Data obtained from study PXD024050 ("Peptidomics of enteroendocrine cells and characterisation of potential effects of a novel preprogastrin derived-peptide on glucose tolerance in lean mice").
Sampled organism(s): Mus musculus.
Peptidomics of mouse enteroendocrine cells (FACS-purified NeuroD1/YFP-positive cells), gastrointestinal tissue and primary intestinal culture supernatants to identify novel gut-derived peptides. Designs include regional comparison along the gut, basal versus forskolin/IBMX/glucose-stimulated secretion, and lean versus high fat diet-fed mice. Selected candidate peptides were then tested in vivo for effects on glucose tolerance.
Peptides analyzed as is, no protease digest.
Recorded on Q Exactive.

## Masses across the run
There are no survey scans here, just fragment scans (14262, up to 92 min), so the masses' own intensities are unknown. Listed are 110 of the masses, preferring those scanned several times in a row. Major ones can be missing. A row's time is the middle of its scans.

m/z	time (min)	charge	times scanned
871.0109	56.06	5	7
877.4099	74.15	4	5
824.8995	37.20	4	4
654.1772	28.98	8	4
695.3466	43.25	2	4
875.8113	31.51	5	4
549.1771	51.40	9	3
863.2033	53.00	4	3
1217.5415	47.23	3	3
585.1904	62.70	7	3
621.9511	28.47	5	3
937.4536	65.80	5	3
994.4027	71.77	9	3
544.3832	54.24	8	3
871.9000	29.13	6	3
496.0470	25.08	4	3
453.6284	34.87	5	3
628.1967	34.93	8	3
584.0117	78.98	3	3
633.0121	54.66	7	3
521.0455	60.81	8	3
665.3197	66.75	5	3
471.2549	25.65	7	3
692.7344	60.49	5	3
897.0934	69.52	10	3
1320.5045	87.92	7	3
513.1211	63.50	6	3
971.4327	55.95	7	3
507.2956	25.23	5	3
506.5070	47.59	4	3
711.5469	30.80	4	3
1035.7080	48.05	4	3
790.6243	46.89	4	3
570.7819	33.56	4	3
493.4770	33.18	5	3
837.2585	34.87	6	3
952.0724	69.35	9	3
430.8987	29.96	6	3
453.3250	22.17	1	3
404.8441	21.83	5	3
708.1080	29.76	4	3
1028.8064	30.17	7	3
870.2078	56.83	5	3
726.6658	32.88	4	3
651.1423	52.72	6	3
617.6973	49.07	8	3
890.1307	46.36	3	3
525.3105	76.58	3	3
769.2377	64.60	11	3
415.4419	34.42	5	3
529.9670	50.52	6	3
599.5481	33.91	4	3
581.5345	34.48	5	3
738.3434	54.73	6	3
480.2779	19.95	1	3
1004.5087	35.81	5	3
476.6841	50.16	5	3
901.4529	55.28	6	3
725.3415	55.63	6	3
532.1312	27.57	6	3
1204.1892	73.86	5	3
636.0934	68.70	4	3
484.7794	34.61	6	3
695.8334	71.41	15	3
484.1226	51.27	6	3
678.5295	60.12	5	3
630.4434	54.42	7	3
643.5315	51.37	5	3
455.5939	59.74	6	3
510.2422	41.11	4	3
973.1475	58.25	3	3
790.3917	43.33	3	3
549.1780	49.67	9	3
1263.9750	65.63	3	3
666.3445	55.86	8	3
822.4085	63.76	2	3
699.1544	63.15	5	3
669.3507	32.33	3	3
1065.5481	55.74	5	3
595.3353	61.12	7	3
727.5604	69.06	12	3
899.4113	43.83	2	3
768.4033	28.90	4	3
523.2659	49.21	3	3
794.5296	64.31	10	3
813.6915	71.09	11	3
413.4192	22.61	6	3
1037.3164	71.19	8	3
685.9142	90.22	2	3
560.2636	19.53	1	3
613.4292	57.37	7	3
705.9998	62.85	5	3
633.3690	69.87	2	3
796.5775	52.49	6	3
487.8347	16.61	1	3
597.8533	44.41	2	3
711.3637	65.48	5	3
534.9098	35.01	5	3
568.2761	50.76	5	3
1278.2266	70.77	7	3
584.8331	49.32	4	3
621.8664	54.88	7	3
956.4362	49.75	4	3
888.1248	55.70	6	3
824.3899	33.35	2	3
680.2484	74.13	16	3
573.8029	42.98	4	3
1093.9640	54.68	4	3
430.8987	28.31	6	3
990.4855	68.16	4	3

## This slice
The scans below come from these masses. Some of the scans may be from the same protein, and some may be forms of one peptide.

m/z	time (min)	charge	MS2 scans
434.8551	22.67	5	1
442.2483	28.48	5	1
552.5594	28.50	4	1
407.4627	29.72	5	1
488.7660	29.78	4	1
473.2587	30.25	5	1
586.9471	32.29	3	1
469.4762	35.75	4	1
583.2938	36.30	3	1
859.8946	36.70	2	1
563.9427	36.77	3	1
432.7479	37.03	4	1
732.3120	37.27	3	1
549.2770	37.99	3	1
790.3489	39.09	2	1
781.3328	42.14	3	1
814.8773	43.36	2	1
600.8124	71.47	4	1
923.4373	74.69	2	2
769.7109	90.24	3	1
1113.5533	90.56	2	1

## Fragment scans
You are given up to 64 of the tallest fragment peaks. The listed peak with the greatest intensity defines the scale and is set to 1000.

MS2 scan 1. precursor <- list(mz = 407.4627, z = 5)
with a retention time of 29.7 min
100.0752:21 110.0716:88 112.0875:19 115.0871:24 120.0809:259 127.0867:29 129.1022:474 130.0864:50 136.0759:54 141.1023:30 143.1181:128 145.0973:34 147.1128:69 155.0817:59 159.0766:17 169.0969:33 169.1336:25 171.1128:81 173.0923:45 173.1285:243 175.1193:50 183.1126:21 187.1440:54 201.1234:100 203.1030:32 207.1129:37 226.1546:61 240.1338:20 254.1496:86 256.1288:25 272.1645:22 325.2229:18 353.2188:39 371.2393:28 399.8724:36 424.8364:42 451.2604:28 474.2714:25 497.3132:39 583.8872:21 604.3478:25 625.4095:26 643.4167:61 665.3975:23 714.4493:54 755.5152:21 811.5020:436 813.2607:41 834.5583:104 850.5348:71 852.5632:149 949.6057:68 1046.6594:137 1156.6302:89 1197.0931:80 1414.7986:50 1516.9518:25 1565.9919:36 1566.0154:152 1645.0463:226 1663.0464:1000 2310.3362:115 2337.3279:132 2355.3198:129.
Plausible peptides:
* VATVPGTLKKKVPAGPKTLK [90%]
Protein: Large ribosomal subunit protein uL30 (Rpl7, P14148)
Peak annotations: 127.0867 int PG-CO, 129.1022 y1-H2O, 130.0864 y1-NH3, 141.1023 int PA-CO, 143.1181 a2, 145.0973 int AT-CO, 147.1128 y1, 155.0817 int PG, 159.0766 int GT, 169.0969 int PA, 171.1128 b2, 173.0923 int AT, 173.1285 int TV-CO, 183.1126 int TV-H2O, 201.1234 int TV, 226.1546 int PK, 254.1496 b3-H2O, 256.1288 int PGT, 272.1645 b3, 325.2229 int KVP, 353.2188 b4-H2O, 583.8872 y11 2+, 625.4095 y6-H2O, 643.4167 y6, 714.4493 y7, 811.5020 y8, 1566.0154 y15, 1645.0463 y16-H2O, 1663.0464 y16

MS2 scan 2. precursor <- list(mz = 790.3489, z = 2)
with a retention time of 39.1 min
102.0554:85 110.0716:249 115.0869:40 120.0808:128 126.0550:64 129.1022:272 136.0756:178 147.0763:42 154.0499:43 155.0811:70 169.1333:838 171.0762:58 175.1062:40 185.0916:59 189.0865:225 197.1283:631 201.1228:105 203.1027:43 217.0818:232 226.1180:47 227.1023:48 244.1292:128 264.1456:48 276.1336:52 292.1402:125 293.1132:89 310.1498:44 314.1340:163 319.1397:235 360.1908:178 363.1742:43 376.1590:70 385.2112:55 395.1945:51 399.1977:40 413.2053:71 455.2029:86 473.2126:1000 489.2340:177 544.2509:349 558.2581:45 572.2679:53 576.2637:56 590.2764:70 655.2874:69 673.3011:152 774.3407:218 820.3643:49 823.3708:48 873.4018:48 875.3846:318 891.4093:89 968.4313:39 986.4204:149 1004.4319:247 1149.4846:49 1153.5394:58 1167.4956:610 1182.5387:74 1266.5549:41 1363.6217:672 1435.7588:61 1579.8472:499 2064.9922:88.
Plausible peptides:
* SEPVYETTEAPGHY [99%]
Protein: Src substrate cortactin (Cttn, Q60598)
Peak annotations: 102.0554 immonium E, 110.0716 immonium H, 136.0756 immonium Y, 155.0811 int PG, 169.1333 int PV-CO, 175.1062 int TT-CO, 185.0916 int TT-H2O, 189.0865 a2, 197.1283 int PV, 203.1027 int TT, 217.0818 b2, 226.1180 int APG, 227.1023 int EP, 292.1402 int PGH, 293.1132 int YE, 314.1340 b3, 319.1397 y2, 360.1908 int PVY, 363.1742 int APGH, 376.1590 y3, 395.1945 b4-H2O, 413.2053 b4, 455.2029 y4-H2O, 473.2126 y4, 489.2340 int EPVY, 544.2509 y5, 558.2581 b5-H2O, 576.2637 b5, 655.2874 y6-H2O, 673.3011 y6, 774.3407 y7, 875.3846 y8, 986.4204 y9-H2O, 1004.4319 y9, 1149.4846 y10-H2O, 1167.4956 y10, 1266.5549 y11, 1363.6217 y12

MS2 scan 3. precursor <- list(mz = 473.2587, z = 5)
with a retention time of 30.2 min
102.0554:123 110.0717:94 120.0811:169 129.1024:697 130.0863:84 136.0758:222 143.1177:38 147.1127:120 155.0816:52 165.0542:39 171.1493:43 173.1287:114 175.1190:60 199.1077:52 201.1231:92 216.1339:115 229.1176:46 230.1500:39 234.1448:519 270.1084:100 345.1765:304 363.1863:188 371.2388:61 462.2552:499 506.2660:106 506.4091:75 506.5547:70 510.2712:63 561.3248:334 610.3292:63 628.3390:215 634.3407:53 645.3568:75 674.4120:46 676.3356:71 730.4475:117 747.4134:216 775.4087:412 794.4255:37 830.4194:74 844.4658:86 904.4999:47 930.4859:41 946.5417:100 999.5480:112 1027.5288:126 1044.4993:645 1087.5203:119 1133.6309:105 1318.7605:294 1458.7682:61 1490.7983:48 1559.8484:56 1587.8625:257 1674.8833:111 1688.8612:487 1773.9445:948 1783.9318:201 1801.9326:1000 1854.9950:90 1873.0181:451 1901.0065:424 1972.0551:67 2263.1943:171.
Plausible peptides:
* VDRKEFPGDGKTKTEIVVESK [99%]
Protein: Synemin (Synm, Q70IV5)
Peak annotations: 102.0554 immonium E, 120.0811 immonium F, 129.1024 y1-H2O, 130.0863 y1-NH3, 147.1127 y1, 155.0816 int PG, 201.1231 int VE-CO, 216.1339 y2-H2O, 229.1176 int VE, 230.1500 int KT, 234.1448 y2, 270.1084 int PGD, 345.1765 y3-H2O, 363.1863 y3, 462.2552 y4, 561.3248 y5, 610.3292 b5-H2O, 628.3390 b5, 634.3407 b17 3+, 674.4120 y6, 747.4134 a6, 775.4087 b6, 794.4255 y15 2+, 904.4999 y8, 1044.4993 b9, 1133.6309 y10, 1318.7605 y12, 1458.7682 b13, 1490.7983 y14, 1587.8625 y15, 1688.8612 b15, 1773.9445 a16, 1783.9318 b16-H2O, 1801.9326 b16, 1873.0181 a17, 1901.0065 b17, 2263.1943 y20

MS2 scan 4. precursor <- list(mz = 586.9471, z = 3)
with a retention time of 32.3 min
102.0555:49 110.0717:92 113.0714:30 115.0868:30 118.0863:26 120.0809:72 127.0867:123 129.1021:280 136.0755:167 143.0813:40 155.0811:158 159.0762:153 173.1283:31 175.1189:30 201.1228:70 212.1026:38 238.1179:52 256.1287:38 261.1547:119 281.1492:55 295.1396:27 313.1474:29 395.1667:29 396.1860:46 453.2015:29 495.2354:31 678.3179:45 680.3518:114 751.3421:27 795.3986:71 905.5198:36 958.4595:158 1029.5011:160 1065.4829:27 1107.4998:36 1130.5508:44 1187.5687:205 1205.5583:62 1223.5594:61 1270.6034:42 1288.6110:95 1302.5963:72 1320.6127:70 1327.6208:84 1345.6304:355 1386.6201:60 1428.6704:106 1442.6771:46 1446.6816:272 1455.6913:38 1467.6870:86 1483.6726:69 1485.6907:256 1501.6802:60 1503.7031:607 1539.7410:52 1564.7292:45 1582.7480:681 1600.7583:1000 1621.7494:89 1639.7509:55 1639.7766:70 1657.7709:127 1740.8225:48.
Plausible peptides:
* TGPGTGTGTAYDRKDYV [99%]
Protein: Claudin-3 (Cldn3, Q9Z0G9)
Peak annotations: 118.0863 y1, 127.0867 int GP-CO, 136.0755 immonium Y, 155.0811 int GP, 159.0762 b2, 212.1026 int GPG, 238.1179 b3-H2O, 256.1287 b3, 281.1492 y2, 295.1396 b4-H2O, 313.1474 b4, 396.1860 b5-H2O, 795.3986 y6, 958.4595 y7, 1029.5011 y8, 1130.5508 y9, 1187.5687 y10, 1270.6034 y11-H2O, 1288.6110 y11, 1327.6208 y12-H2O, 1345.6304 y12, 1428.6704 y13-H2O, 1446.6816 y13, 1485.6907 y14-H2O, 1503.7031 y14, 1582.7480 y15-H2O, 1600.7583 y15, 1639.7766 y16-H2O, 1657.7709 y16

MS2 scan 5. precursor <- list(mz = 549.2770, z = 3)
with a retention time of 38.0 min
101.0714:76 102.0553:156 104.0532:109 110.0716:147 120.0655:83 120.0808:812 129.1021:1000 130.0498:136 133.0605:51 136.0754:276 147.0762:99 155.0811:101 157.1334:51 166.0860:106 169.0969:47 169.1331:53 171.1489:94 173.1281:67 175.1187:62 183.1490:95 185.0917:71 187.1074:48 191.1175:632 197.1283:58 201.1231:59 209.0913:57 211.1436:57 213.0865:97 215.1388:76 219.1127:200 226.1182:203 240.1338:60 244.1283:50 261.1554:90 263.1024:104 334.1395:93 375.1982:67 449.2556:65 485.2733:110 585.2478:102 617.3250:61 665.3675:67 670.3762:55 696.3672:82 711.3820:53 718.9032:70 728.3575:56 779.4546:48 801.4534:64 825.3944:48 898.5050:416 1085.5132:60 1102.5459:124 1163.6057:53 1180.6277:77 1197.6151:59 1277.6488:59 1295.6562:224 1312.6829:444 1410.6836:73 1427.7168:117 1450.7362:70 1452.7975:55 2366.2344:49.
Plausible peptides:
* AFDPLKNQDEINKN [99%]
Protein: TFG protein (Tfg, Q9Z1A1)
Peak annotations: 101.0714 immonium Q, 102.0553 immonium E, 120.0808 immonium F, 133.0605 y1, 191.1175 a2, 219.1127 b2, 244.1283 y2-NH3, 261.1554 y2, 334.1395 b3, 375.1982 y3, 485.2733 int EINK, 617.3250 y5, 696.3672 int PLKNQD, 1085.5132 y9-NH3, 1102.5459 y9, 1197.6151 y10-H2O, 1295.6562 y11-NH3, 1312.6829 y11, 1410.6836 y12-NH3, 1427.7168 y12

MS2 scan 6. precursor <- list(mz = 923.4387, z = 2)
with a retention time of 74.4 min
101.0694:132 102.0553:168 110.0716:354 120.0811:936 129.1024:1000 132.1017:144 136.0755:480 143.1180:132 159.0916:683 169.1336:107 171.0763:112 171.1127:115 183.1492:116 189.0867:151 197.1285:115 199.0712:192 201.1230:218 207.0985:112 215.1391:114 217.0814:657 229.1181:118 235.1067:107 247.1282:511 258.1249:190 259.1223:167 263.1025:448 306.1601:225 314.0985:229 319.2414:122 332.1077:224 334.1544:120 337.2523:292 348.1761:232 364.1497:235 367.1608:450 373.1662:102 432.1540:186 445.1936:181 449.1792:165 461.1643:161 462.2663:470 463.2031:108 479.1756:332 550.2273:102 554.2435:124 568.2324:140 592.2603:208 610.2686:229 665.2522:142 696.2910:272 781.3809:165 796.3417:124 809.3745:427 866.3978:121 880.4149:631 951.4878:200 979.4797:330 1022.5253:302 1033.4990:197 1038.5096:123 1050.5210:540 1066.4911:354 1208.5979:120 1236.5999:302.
Plausible peptides:
* GLPPGDSNQLAWFDTDL [99%]
Protein: Catenin beta-1 (Ctnnb1, Q02248)
Peak annotations: 101.0694 immonium Q, 120.0811 immonium F, 132.1017 y1, 143.1180 a2, 159.0916 immonium W, 171.1127 b2, 229.1181 y2-H2O, 247.1282 y2, 314.0985 int DTD-H2O, 332.1077 int DTD, 348.1761 y3, 364.1497 int FDT, 367.1608 int PPGD, 445.1936 y4-H2O, 449.1792 int WFD, 463.2031 y4, 479.1756 int FDTD, 550.2273 int WFDT, 568.2324 int PPGDSN, 592.2603 y5-H2O, 610.2686 y5, 866.3978 b9, 951.4878 a10, 979.4797 b10, 1022.5253 a11, 1033.4990 b11-NH3, 1050.5210 b11, 1208.5979 a12, 1236.5999 b12

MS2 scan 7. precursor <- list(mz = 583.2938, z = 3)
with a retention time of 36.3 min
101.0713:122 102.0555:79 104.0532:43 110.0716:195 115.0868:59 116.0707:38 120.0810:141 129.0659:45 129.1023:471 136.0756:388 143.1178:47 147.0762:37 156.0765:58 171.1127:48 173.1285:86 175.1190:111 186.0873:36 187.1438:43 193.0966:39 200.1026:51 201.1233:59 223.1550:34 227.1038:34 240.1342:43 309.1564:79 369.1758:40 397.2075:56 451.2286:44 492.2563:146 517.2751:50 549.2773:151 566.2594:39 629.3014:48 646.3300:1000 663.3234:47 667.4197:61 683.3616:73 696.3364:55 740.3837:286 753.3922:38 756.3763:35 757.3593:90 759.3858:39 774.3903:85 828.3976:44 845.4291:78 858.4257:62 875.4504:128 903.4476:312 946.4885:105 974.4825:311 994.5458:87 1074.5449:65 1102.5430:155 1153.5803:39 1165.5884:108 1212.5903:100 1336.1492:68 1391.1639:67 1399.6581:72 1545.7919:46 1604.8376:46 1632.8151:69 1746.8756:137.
Plausible peptides:
* RPPFGQGYAQPGPGYR [99%]
Protein: TFG protein (Tfg, Q9Z1A1)
Peak annotations: 101.0713 immonium Q, 120.0810 immonium F, 136.0756 immonium Y, 175.1190 y1, 186.0873 int GQ, 200.1026 int AQ, 309.1564 int PGPG, 492.2563 y4, 549.2773 y5, 629.3014 y6-NH3, 646.3300 y6, 683.3616 b6, 740.3837 b7, 757.3593 y7-NH3, 774.3903 y7, 828.3976 y8-NH3, 845.4291 y8, 875.4504 a8, 903.4476 b8, 946.4885 a9, 974.4825 b9, 1074.5449 a10, 1102.5430 b10

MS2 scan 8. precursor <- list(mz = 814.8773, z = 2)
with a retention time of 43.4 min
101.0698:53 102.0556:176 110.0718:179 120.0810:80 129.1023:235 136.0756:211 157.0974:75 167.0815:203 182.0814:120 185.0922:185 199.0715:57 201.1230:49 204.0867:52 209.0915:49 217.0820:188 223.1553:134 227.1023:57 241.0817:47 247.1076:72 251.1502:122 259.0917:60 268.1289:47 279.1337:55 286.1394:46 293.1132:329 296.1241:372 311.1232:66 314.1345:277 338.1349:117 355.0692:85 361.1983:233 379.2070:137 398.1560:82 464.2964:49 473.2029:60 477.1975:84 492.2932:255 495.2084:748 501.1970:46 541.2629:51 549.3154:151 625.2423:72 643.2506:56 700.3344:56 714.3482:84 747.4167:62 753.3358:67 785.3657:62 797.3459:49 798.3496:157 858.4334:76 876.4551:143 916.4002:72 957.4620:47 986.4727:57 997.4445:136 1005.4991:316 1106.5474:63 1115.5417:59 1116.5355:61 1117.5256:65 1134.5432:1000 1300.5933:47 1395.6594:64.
Plausible peptides:
* HIQIGPTEEEPSEY [99%]
Protein: Synemin (Synm, Q70IV5)
Peak annotations: 101.0698 immonium Q, 102.0556 immonium E, 110.0718 immonium H, 136.0756 immonium Y, 157.0974 int PS-CO, 167.0815 int PS-H2O, 182.0814 y1, 185.0922 int PS, 199.0715 int SE-H2O, 209.0915 int EP-H2O, 217.0820 int SE, 223.1553 a2, 227.1023 int EP, 241.0817 int EE-H2O, 251.1502 b2, 259.0917 int EE, 293.1132 y2-H2O, 296.1241 int EPS-H2O, 311.1232 y2, 314.1345 int EPS, 361.1983 b3-H2O, 379.2070 b3, 398.1560 y3, 464.2964 a4, 477.1975 y4-H2O, 492.2932 b4, 495.2084 y4, 549.3154 b5, 747.4167 b7, 876.4551 b8, 1005.4991 b9, 1106.5474 a10, 1116.5355 b10-H2O, 1117.5256 b10-NH3, 1134.5432 b10

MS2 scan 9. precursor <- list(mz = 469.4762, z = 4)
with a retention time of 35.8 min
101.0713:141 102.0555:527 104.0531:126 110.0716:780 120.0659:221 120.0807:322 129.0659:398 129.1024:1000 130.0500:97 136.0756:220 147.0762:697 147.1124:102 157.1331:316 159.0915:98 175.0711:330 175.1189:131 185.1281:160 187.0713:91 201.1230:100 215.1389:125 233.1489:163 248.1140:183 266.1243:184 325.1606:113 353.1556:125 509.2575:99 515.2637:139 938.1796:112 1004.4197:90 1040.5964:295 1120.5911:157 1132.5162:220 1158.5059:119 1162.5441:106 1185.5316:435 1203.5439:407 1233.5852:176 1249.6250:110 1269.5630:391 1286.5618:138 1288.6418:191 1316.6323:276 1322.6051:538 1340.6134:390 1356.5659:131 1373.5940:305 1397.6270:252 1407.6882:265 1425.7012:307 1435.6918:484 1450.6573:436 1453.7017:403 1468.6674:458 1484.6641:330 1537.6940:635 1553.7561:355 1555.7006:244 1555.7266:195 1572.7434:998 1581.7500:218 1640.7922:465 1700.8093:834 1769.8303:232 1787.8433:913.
Plausible peptides:
* SSGAHGEEGSARMWKALT [90%]
Protein: Cytochrome c oxidase subunit 6A1, mitochondrial (Cox6a1, P43024)
Peak annotations: 102.0555 y1-H2O, 104.0531 immonium M, 110.0716 immonium H, 120.0659 y1, 147.0762 a2, 159.0915 immonium W, 175.0711 b2, 215.1389 y2-H2O, 233.1489 y2, 266.1243 int GAH, 353.1556 int SGAH, 1120.5911 y10, 1249.6250 y11, 1435.6918 y13, 1555.7266 y14-NH3, 1572.7434 y14, 1700.8093 y16, 1769.8303 y17-H2O, 1787.8433 y17

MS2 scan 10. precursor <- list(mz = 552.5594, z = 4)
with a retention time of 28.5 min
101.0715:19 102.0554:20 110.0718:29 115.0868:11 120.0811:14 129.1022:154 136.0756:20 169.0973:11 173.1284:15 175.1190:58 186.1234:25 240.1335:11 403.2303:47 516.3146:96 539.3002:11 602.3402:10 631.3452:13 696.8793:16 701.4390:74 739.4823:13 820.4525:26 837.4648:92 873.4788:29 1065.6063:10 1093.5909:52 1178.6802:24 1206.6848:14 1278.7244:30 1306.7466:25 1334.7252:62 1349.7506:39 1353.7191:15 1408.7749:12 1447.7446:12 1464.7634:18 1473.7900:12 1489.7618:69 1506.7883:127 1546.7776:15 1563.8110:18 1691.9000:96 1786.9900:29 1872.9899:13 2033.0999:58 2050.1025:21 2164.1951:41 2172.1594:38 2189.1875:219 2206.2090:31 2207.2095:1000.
Plausible peptides:
* RVGRRPDQQLQGDGKLIDR [99%]
Protein: SERPINE1 mRNA-binding protein 1 (Serbp1, Q9CY58)
Peak annotations: 101.0715 immonium Q, 120.0811 b2-NH3 2+, 175.1190 y1, 403.2303 y3, 516.3146 y4, 602.3402 b16 3+, 701.4390 y6, 820.4525 b7-NH3, 873.4788 y8, 1065.6063 a9, 1093.5909 b9, 1178.6802 a10, 1206.6848 b10, 1306.7466 a11, 1334.7252 b11, 1353.7191 y12-NH3, 1489.7618 b13-NH3, 1506.7883 b13, 1546.7776 b14-NH3, 1563.8110 b14, 1691.9000 b15, 1786.9900 b16-H2O, 2033.0999 b18, 2207.2095 precursor

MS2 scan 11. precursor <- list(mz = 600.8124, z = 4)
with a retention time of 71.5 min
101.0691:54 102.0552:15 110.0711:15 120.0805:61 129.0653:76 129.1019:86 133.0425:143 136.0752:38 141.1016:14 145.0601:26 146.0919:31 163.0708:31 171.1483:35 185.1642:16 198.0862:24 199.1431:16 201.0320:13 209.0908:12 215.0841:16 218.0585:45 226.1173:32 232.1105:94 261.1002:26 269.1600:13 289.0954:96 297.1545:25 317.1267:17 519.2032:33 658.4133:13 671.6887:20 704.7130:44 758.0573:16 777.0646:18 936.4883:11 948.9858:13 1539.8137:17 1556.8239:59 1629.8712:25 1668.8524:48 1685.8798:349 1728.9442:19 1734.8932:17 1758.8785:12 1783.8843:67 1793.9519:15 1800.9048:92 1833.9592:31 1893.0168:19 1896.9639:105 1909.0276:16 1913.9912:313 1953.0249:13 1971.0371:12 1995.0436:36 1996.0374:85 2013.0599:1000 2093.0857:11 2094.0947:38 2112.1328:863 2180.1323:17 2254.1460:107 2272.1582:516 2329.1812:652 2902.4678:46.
Plausible peptides:
* AGC(+57.02)VVLDEAFRRYRNLLFGSG [90%]
Protein: Beta-hexosaminidase subunit alpha (Hexa, P29416)
Peak annotations: 101.0691 a2, 102.0552 immonium E, 120.0805 immonium F, 129.0653 b2, 133.0425 immonium C(cam), 136.0752 immonium Y, 145.0601 y2-H2O, 163.0708 y2, 171.1483 int VV-CO, 199.1431 int VV, 218.0585 int GC(+57.02), 261.1002 a3, 289.0954 b3, 317.1267 int GC(+57.02)V, 671.6887 y17 3+, 704.7130 y18 3+, 758.0573 y19 3+, 777.0646 y20 3+, 948.9858 y16-NH3 2+, 1539.8137 y13-NH3, 1668.8524 y14-NH3, 1685.8798 y14, 1783.8843 y15-NH3, 1800.9048 y15, 1896.9639 y16-NH3, 1913.9912 y16, 1995.0436 y17-H2O, 1996.0374 y17-NH3, 2013.0599 y17, 2112.1328 y18, 2254.1460 y19-H2O, 2272.1582 y19, 2329.1812 y20

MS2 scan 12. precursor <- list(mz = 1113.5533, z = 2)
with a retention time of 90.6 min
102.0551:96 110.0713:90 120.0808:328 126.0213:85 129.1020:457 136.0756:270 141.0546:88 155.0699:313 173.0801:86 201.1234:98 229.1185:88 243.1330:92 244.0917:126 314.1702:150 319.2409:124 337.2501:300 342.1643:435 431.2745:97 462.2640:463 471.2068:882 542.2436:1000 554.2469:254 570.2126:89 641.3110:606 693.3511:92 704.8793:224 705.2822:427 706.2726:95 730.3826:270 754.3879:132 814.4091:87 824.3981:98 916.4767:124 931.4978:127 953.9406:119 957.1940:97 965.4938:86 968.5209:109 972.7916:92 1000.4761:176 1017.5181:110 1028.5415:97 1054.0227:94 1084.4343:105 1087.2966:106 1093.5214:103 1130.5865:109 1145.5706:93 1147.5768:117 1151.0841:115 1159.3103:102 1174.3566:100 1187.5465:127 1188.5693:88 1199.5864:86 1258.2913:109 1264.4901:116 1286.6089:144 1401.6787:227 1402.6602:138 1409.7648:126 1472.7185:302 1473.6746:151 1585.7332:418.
Plausible peptides:
* (+42.01)-ADLEAVLADVSYLMAMEKSK [90%]
Protein: Beta-adrenergic receptor kinase 1 (Grk2, Q99MK8) (or a close relative)
Peak annotations: 102.0551 immonium E, 129.1020 y1-H2O, 136.0756 immonium Y, 314.1702 a3, 342.1643 b3, 471.2068 b4, 542.2436 b5, 641.3110 b6, 693.3511 y6, 754.3879 b7, 824.3981 y7, 1401.6787 y12, 1472.7185 y13

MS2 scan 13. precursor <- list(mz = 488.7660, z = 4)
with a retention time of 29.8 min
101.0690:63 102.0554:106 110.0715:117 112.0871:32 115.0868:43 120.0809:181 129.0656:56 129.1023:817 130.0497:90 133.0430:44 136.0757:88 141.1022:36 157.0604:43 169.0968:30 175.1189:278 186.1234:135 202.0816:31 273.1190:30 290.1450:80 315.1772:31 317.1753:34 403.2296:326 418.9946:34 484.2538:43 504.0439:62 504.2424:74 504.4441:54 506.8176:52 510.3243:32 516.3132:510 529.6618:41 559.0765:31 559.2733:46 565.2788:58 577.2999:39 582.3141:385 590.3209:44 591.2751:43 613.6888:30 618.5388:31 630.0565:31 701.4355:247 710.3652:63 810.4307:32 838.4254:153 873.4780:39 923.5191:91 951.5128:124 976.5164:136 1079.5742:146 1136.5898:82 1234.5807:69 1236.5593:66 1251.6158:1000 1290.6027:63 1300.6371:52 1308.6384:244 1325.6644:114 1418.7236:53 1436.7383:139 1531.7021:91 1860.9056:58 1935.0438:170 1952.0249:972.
Against scan 10, this peptide measures about 255.17 Da lighter. Shared peaks include that scan's y1, y3, y4, y6 and y8. Shifted by that mass: scan 10's b9 to 838.4254 (b7 here), b10 to 951.5128 (b8 here), b11 to 1079.5742 (b9 here), b13 to 1251.6158 (b11 here), b14 to 1308.6384 (b12 here).
Plausible peptides:
* GRRPDQQLQGDGKLIDR [99%]
Protein: SERPINE1 mRNA-binding protein 1 (Serbp1, Q9CY58)
Peak annotations: 112.0871 immonium R-NH3, 175.1189 y1, 186.1234 int GK, 273.1190 y2-NH3, 290.1450 y2, 403.2296 y3, 516.3132 y4, 565.2788 b5-NH3, 582.3141 b5, 701.4355 y6, 710.3652 b6, 810.4307 a7, 838.4254 b7, 873.4780 y8, 923.5191 a8, 951.5128 b8, 1079.5742 b9, 1136.5898 b10, 1234.5807 b11-NH3, 1251.6158 b11, 1308.6384 b12, 1418.7236 b13-H2O, 1436.7383 b13

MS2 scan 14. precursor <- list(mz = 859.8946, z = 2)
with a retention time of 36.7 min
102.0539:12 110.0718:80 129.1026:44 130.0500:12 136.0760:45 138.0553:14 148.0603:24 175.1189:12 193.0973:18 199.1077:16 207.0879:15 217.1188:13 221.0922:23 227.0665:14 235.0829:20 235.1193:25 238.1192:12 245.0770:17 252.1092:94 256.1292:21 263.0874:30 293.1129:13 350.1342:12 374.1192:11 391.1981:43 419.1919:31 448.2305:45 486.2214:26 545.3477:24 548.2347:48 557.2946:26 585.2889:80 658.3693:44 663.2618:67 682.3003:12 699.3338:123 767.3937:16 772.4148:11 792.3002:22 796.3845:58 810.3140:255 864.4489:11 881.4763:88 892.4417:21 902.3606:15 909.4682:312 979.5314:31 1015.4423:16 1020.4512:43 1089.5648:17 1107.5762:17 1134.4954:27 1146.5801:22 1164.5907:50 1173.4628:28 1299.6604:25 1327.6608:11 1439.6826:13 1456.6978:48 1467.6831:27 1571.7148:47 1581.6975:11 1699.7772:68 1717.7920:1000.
Plausible peptides:
* HNPHVNPLPTGYEDE [99%]
Protein: Cytochrome c oxidase subunit 6A1, mitochondrial (Cox6a1, P43024)
Peak annotations: 102.0539 immonium E, 110.0718 immonium H, 130.0500 y1-H2O, 136.0760 immonium Y, 148.0603 y1, 193.0973 int GY-CO, 199.1077 int PT, 221.0922 int GY, 235.0829 b2-NH3, 235.1193 int PH, 238.1192 int PTG-H2O, 245.0770 y2-H2O, 252.1092 b2, 256.1292 int PTG, 263.0874 y2, 293.1129 int YE, 350.1342 int GYE, 374.1192 y3-H2O, 419.1919 int PTGY, 448.2305 int NPHV, 486.2214 b4, 548.2347 int PTGYE, 557.2946 a5, 585.2889 b5, 658.3693 int PHVNPL, 663.2618 int PTGYED, 682.3003 b6-NH3, 699.3338 b6, 792.3002 y7-H2O, 796.3845 b7, 810.3140 y7, 881.4763 a8, 892.4417 b8-NH3, 909.4682 b8, 1020.4512 y9, 1089.5648 b10-H2O, 1107.5762 b10, 1134.4954 y10, 1146.5801 b11-H2O, 1164.5907 b11, 1299.6604 a12, 1327.6608 b12, 1439.6826 b13-NH3, 1456.6978 b13, 1467.6831 y13, 1571.7148 b14

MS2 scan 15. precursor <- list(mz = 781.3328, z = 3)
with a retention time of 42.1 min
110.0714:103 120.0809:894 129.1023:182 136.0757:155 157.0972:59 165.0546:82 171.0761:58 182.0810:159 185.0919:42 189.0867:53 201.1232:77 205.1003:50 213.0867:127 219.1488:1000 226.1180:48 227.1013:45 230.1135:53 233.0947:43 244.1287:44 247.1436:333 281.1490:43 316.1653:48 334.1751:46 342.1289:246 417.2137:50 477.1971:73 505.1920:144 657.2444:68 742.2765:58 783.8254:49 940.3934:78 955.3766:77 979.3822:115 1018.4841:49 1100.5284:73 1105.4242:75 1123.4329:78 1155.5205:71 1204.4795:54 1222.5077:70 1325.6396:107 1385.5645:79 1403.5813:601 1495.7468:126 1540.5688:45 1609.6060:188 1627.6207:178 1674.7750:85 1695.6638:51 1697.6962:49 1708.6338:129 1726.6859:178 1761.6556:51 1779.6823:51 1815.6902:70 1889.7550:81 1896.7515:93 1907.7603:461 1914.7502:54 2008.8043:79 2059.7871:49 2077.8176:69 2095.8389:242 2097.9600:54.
Plausible peptides:
* FVSTPDEYPGGHDREDDGSVY [90%]
Protein: Synemin (Synm, Q70IV5)
Peak annotations: 110.0714 immonium H, 120.0809 immonium F, 136.0757 immonium Y, 171.0761 int ST-H2O, 182.0810 y1, 185.0919 int PD-CO, 189.0867 int ST, 213.0867 int PD, 219.1488 a2, 226.1180 int GSV-H2O, 244.1287 int GSV, 247.1436 b2, 281.1490 y2, 316.1653 b3-H2O, 334.1751 b3, 342.1289 int PDE, 417.2137 b4-H2O, 505.1920 int PDEY, 783.8254 y14 2+, 940.3934 y8, 979.3822 b18-NH3 2+, 1385.5645 y13-H2O, 1403.5813 y13, 1695.6638 y15, 1889.7550 y17-H2O, 1907.7603 y17, 2008.8043 y18, 2077.8176 y19-H2O, 2095.8389 y19

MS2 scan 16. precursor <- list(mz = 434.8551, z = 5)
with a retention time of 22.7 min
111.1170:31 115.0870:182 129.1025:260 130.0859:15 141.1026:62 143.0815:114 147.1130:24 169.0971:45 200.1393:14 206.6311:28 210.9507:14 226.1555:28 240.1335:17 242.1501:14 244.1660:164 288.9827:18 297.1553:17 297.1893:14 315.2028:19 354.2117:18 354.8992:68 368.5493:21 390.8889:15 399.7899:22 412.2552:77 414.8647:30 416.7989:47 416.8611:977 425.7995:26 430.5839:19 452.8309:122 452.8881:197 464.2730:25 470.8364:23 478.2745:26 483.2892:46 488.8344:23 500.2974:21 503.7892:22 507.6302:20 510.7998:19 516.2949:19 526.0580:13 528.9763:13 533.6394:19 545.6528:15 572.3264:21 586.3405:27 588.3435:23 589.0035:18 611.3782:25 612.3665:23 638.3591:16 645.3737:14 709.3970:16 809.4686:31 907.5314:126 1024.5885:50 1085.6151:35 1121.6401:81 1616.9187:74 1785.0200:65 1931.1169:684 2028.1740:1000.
Plausible peptides:
* AAPPAKGQKGQKTPAQKAPAPK [99%]
Protein: Large ribosomal subunit protein eL14 (Rpl14, Q9CR57)
Peak annotations: 115.0870 a2, 129.1025 y1-H2O, 130.0859 y1-NH3, 141.1026 int AP-CO, 143.0815 b2, 147.1130 y1, 169.0971 int AP, 200.1393 int AK, 206.6311 y4 2+, 226.1555 y2-H2O, 240.1335 b3, 242.1501 y5 2+, 244.1660 y2, 297.1553 int PAQ, 297.1893 y3-H2O, 315.2028 y3, 354.2117 int PAKG, 412.2552 y4, 483.2892 y5, 545.6528 y16 3+, 588.3435 y17 3+, 907.5314 y9, 1616.9187 y16-H2O, 1931.1169 y19, 2028.1740 y20

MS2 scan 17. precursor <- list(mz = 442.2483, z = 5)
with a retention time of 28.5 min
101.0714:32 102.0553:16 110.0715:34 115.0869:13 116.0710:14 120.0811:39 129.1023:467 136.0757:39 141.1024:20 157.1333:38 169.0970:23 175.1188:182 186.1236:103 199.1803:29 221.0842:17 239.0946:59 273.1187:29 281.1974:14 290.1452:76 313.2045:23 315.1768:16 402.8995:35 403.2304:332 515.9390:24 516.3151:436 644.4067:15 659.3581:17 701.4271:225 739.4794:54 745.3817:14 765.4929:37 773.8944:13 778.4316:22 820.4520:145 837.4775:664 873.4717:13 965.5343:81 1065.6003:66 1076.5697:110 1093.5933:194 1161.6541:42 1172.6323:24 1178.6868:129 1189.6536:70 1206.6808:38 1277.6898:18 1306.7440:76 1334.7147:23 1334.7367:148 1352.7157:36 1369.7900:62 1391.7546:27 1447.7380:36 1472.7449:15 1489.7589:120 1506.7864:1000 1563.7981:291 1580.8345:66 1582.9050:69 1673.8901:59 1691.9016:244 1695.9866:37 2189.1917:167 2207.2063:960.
Same neutral mass as scan 10, at another charge and at about the same time. Shared peaks include that scan's b13, b14, b15, y1, y3, y4, y6 and y8.
Plausible peptides:
* RVGRRPDQQLQGDGKLIDR [99%]
Protein: SERPINE1 mRNA-binding protein 1 (Serbp1, Q9CY58)
Peak annotations: 101.0714 immonium Q, 120.0811 b2-NH3 2+, 175.1188 y1, 186.1236 int GK, 273.1187 y2-NH3, 290.1452 y2, 402.8995 b10 3+, 403.2304 y3, 516.3151 y4, 644.4067 y5, 659.3581 b11-NH3 2+, 701.4271 y6, 745.3817 b13-NH3 2+, 773.8944 b14-NH3 2+, 820.4520 b7-NH3, 837.4775 b7, 873.4717 y8, 965.5343 b8, 1065.6003 a9, 1076.5697 b9-NH3, 1093.5933 b9, 1178.6868 a10, 1189.6536 b10-NH3, 1206.6808 b10, 1306.7440 a11, 1334.7367 b11, 1352.7157 y12-H2O, 1391.7546 b12, 1489.7589 b13-NH3, 1506.7864 b13, 1563.7981 b14, 1673.8901 b15-H2O, 1691.9016 b15, 2207.2063 precursor

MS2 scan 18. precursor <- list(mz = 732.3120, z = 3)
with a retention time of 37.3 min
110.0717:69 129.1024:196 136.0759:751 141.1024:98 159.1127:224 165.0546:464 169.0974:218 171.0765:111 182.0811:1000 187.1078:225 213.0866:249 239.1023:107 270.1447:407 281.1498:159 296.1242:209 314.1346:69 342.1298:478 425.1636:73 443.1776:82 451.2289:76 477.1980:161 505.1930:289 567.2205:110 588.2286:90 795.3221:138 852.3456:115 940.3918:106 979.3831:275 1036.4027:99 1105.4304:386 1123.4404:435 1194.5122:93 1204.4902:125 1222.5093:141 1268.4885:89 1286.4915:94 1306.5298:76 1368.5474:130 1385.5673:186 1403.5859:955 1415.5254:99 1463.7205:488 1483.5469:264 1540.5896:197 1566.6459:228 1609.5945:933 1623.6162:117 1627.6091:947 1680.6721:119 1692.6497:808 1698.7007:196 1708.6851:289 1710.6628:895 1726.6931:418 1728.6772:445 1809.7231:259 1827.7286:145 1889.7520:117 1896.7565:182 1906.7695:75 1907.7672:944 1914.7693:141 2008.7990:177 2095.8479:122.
Compared with scan 15, this peptide measures about 147.06 Da lighter. Recurring here: that scan's y1, y2, y8, y13, y17, y18 and y19. Shifted by that mass: that scan's b3 to 187.1078 (b2 here).
Plausible peptides:
* VSTPDEYPGGHDREDDGSVY [99%]
Protein: Synemin (Synm, Q70IV5)
Peak annotations: 110.0717 immonium H, 136.0759 immonium Y, 159.1127 a2, 169.0974 b2-H2O, 182.0811 y1, 187.1078 b2, 270.1447 b3-H2O, 281.1498 y2, 296.1242 int TPD-H2O, 314.1346 int TPD, 342.1298 int PDE, 443.1776 int TPDE, 505.1930 int PDEY, 588.2286 y10-NH3 2+, 940.3918 y8, 1306.5298 y12, 1385.5673 y13-H2O, 1403.5859 y13, 1566.6459 y14, 1809.7231 b17-H2O, 1827.7286 b17, 1889.7520 y17-H2O, 1896.7565 b18-H2O, 1907.7672 y17, 1914.7693 b18, 2008.7990 y18, 2095.8479 y19

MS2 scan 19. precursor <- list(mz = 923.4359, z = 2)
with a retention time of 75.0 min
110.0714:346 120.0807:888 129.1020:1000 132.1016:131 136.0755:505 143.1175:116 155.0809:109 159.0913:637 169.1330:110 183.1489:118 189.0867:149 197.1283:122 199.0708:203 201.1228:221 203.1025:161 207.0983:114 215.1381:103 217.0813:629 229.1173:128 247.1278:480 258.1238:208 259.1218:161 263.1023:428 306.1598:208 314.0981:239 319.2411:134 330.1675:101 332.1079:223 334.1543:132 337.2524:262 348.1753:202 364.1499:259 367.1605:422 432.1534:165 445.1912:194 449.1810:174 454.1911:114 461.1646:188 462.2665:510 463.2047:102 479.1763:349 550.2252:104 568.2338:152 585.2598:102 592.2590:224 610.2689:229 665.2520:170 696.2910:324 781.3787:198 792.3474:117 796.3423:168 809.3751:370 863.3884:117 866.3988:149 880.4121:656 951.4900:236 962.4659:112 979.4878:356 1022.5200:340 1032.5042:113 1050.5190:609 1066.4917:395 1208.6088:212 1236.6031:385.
The same precursor as scan 6. Recurring here: scan 6's b10, b11, b12, y1, y2, y3, y4 and y5.
Plausible peptides:
* GLPPGDSNQLAWFDTDL [99%]
Protein: Catenin beta-1 (Ctnnb1, Q02248)
Peak annotations: 120.0807 immonium F, 132.1016 y1, 143.1175 a2, 159.0913 immonium W, 229.1173 y2-H2O, 247.1278 y2, 314.0981 int DTD-H2O, 330.1675 y3-H2O, 332.1079 int DTD, 348.1753 y3, 364.1499 int FDT, 367.1605 int PPGD, 445.1912 y4-H2O, 449.1810 int WFD, 454.1911 int PPGDS, 463.2047 y4, 479.1763 int FDTD, 550.2252 int WFDT, 568.2338 int PPGDSN, 592.2590 y5-H2O, 610.2689 y5, 796.3423 y6, 866.3988 b9, 951.4900 a10, 962.4659 b10-NH3, 979.4878 b10, 1022.5200 a11, 1032.5042 b11-H2O, 1050.5190 b11, 1208.6088 a12, 1236.6031 b12

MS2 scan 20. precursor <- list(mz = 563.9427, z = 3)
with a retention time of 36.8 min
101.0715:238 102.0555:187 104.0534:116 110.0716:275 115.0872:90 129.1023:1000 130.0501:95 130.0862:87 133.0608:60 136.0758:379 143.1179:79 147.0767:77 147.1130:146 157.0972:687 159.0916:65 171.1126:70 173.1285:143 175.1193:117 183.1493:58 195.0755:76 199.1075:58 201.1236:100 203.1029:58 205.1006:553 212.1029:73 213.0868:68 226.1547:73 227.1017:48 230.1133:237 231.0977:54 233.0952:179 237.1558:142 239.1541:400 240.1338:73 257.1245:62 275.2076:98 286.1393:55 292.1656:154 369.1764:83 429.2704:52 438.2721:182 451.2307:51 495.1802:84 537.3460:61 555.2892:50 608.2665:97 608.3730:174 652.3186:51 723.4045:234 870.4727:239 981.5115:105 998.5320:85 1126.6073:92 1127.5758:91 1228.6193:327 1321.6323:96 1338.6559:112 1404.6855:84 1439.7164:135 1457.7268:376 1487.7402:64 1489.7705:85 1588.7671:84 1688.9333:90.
Plausible peptides:
* TMTQTEQFDAVYKK [99%]
Protein: Sulfotransferase 1B1 (Sult1b1, Q9QWG7)
Peak annotations: 101.0715 immonium Q, 102.0555 immonium E, 104.0534 immonium M, 129.1023 y1-H2O, 130.0862 y1-NH3, 136.0758 immonium Y, 147.1130 y1, 205.1006 a2, 233.0952 b2, 275.2076 y2, 286.1393 int DAV, 438.2721 y3, 555.2892 y9-H2O 2+, 608.3730 y5, 723.4045 y6, 870.4727 y7, 981.5115 y8-NH3, 998.5320 y8, 1127.5758 y9, 1228.6193 y10, 1439.7164 y12-H2O, 1457.7268 y12, 1588.7671 y13

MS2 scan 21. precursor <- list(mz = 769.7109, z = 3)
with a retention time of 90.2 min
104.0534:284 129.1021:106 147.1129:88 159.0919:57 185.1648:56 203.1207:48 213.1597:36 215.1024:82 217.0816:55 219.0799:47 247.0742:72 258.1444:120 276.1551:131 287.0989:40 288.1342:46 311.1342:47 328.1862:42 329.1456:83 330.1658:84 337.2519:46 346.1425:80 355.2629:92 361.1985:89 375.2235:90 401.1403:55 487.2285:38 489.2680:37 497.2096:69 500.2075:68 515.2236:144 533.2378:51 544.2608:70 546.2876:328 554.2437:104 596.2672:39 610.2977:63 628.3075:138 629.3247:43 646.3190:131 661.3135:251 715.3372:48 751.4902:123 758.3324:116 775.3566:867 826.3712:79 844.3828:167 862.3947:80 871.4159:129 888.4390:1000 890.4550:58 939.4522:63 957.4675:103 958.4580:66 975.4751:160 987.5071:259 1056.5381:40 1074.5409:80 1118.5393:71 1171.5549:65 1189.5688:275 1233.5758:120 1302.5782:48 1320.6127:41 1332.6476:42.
Plausible peptides:
* SGTTWLSEIVDMVLNDGNVEK [99%]
Protein: Sulfotransferase 1B1 (Sult1b1, Q9QWG7)
Peak annotations: 104.0534 immonium M, 129.1021 y1-H2O, 147.1129 y1, 159.0919 immonium W, 185.1648 int IV-CO, 213.1597 int IV, 215.1024 int VD, 217.0816 int SE, 219.0799 int DM-CO, 247.0742 int DM, 258.1444 y2-H2O, 276.1551 y2, 287.0989 int NDG, 288.1342 int TW, 328.1862 int IVD, 329.1456 b4-H2O, 330.1658 int LSE, 346.1425 int VDM, 375.2235 y3, 401.1403 int NDGN, 489.2680 y4, 515.2236 b5-H2O, 533.2378 b5, 546.2876 y5, 628.3075 b6-H2O, 646.3190 b6, 661.3135 y6, 715.3372 b7-H2O, 758.3324 y7-NH3, 775.3566 y7, 844.3828 b8-H2O, 862.3947 b8, 871.4159 y8-NH3, 888.4390 y8, 957.4675 b9-H2O, 975.4751 b9, 987.5071 y9, 1056.5381 b10-H2O, 1074.5409 b10, 1118.5393 y10, 1171.5549 b11-H2O, 1189.5688 b11, 1233.5758 y11, 1320.6127 b12, 1332.6476 y12

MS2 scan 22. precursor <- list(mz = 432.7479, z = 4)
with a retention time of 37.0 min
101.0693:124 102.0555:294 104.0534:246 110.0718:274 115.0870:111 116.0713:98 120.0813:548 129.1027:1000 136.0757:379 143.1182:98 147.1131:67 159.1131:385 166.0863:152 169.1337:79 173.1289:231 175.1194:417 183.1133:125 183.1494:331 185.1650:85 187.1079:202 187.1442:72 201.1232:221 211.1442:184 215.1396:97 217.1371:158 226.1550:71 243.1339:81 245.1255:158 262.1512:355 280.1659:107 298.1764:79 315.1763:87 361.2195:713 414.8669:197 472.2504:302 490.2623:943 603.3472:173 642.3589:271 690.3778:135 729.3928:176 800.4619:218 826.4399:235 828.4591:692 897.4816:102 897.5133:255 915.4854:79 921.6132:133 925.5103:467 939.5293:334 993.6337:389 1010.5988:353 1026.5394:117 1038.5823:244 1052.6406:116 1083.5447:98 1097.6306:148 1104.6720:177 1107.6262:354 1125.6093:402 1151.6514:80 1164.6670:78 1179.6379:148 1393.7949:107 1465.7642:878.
Plausible peptides:
* SVKEREVPISLEVSR [99%]
Protein: Synemin (Synm, Q70IV5)
Peak annotations: 102.0555 immonium E, 159.1131 a2, 175.1194 y1, 187.1079 b2, 245.1255 y2-NH3, 262.1512 y2, 298.1764 b3-NH3, 361.2195 y3, 472.2504 y4-H2O, 490.2623 y4, 603.3472 y5, 690.3778 y6, 729.3928 b6, 800.4619 a7, 828.4591 b7, 897.5133 a8, 925.5103 b8, 1107.6262 b10-H2O

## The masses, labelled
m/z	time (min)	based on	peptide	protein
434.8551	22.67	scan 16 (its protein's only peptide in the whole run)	AAPPAKGQKGQKTPAQKAPAPK	Rpl14 (rests on one peptide)
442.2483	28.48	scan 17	RVGRRPDQQLQGDGKLIDR	Serbp1
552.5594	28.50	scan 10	RVGRRPDQQLQGDGKLIDR	Serbp1
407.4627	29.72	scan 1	VATVPGTLKKKVPAGPKTLK	Rpl7
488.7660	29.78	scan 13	GRRPDQQLQGDGKLIDR	Serbp1
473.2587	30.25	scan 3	VDRKEFPGDGKTKTEIVVESK	Synm
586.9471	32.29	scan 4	TGPGTGTGTAYDRKDYV	Cldn3
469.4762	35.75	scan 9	SSGAHGEEGSARMWKALT	Cox6a1
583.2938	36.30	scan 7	RPPFGQGYAQPGPGYR	Tfg
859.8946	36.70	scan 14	HNPHVNPLPTGYEDE	Cox6a1
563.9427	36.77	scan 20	TMTQTEQFDAVYKK	Sult1b1
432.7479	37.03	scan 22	SVKEREVPISLEVSR	Synm
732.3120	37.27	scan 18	VSTPDEYPGGHDREDDGSVY	Synm
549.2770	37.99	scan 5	AFDPLKNQDEINKN	Tfg
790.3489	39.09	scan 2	SEPVYETTEAPGHY	Cttn
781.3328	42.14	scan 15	FVSTPDEYPGGHDREDDGSVY	Synm
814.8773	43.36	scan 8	HIQIGPTEEEPSEY	Synm
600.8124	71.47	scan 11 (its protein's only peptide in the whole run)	AGC(+57.02)VVLDEAFRRYRNLLFGSG	Hexa (rests on one peptide)
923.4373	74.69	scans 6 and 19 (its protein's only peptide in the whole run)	GLPPGDSNQLAWFDTDL	Ctnnb1 (rests on one peptide)
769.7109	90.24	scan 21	SGTTWLSEIVDMVLNDGNVEK	Sult1b1
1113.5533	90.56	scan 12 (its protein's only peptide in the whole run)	(+42.01)-ADLEAVLADVSYLMAMEKSK	Grk2 (or a close relative) (rests on one peptide)

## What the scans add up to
- Scans 3, 8, 15, 18 and 22: 5 peptides of Synemin (Synm, Q70IV5). These scans cover residues 572-586, 673-693, 831-851 and 1393-1406 of its 1561 residues.
- Scans 5 and 7: 2 peptides of TFG protein (Tfg, Q9Z1A1). These scans cover residues 168-181 and 382-397 of its 397 residues.
- Scans 9 and 14: 2 peptides of Cytochrome c oxidase subunit 6A1, mitochondrial (Cox6a1, P43024). These scans cover residues 27-44 and 97-111 of its 111 residues.
- Scans 10, 13 and 17: 2 peptides of SERPINE1 mRNA-binding protein 1 (Serbp1, Q9CY58). These scans cover residues 108-126 of its 407 residues.
- Scans 20 and 21: 2 peptides of Sulfotransferase 1B1 (Sult1b1, Q9QWG7). These scans cover residues 49-69 and 270-283 of its 299 residues.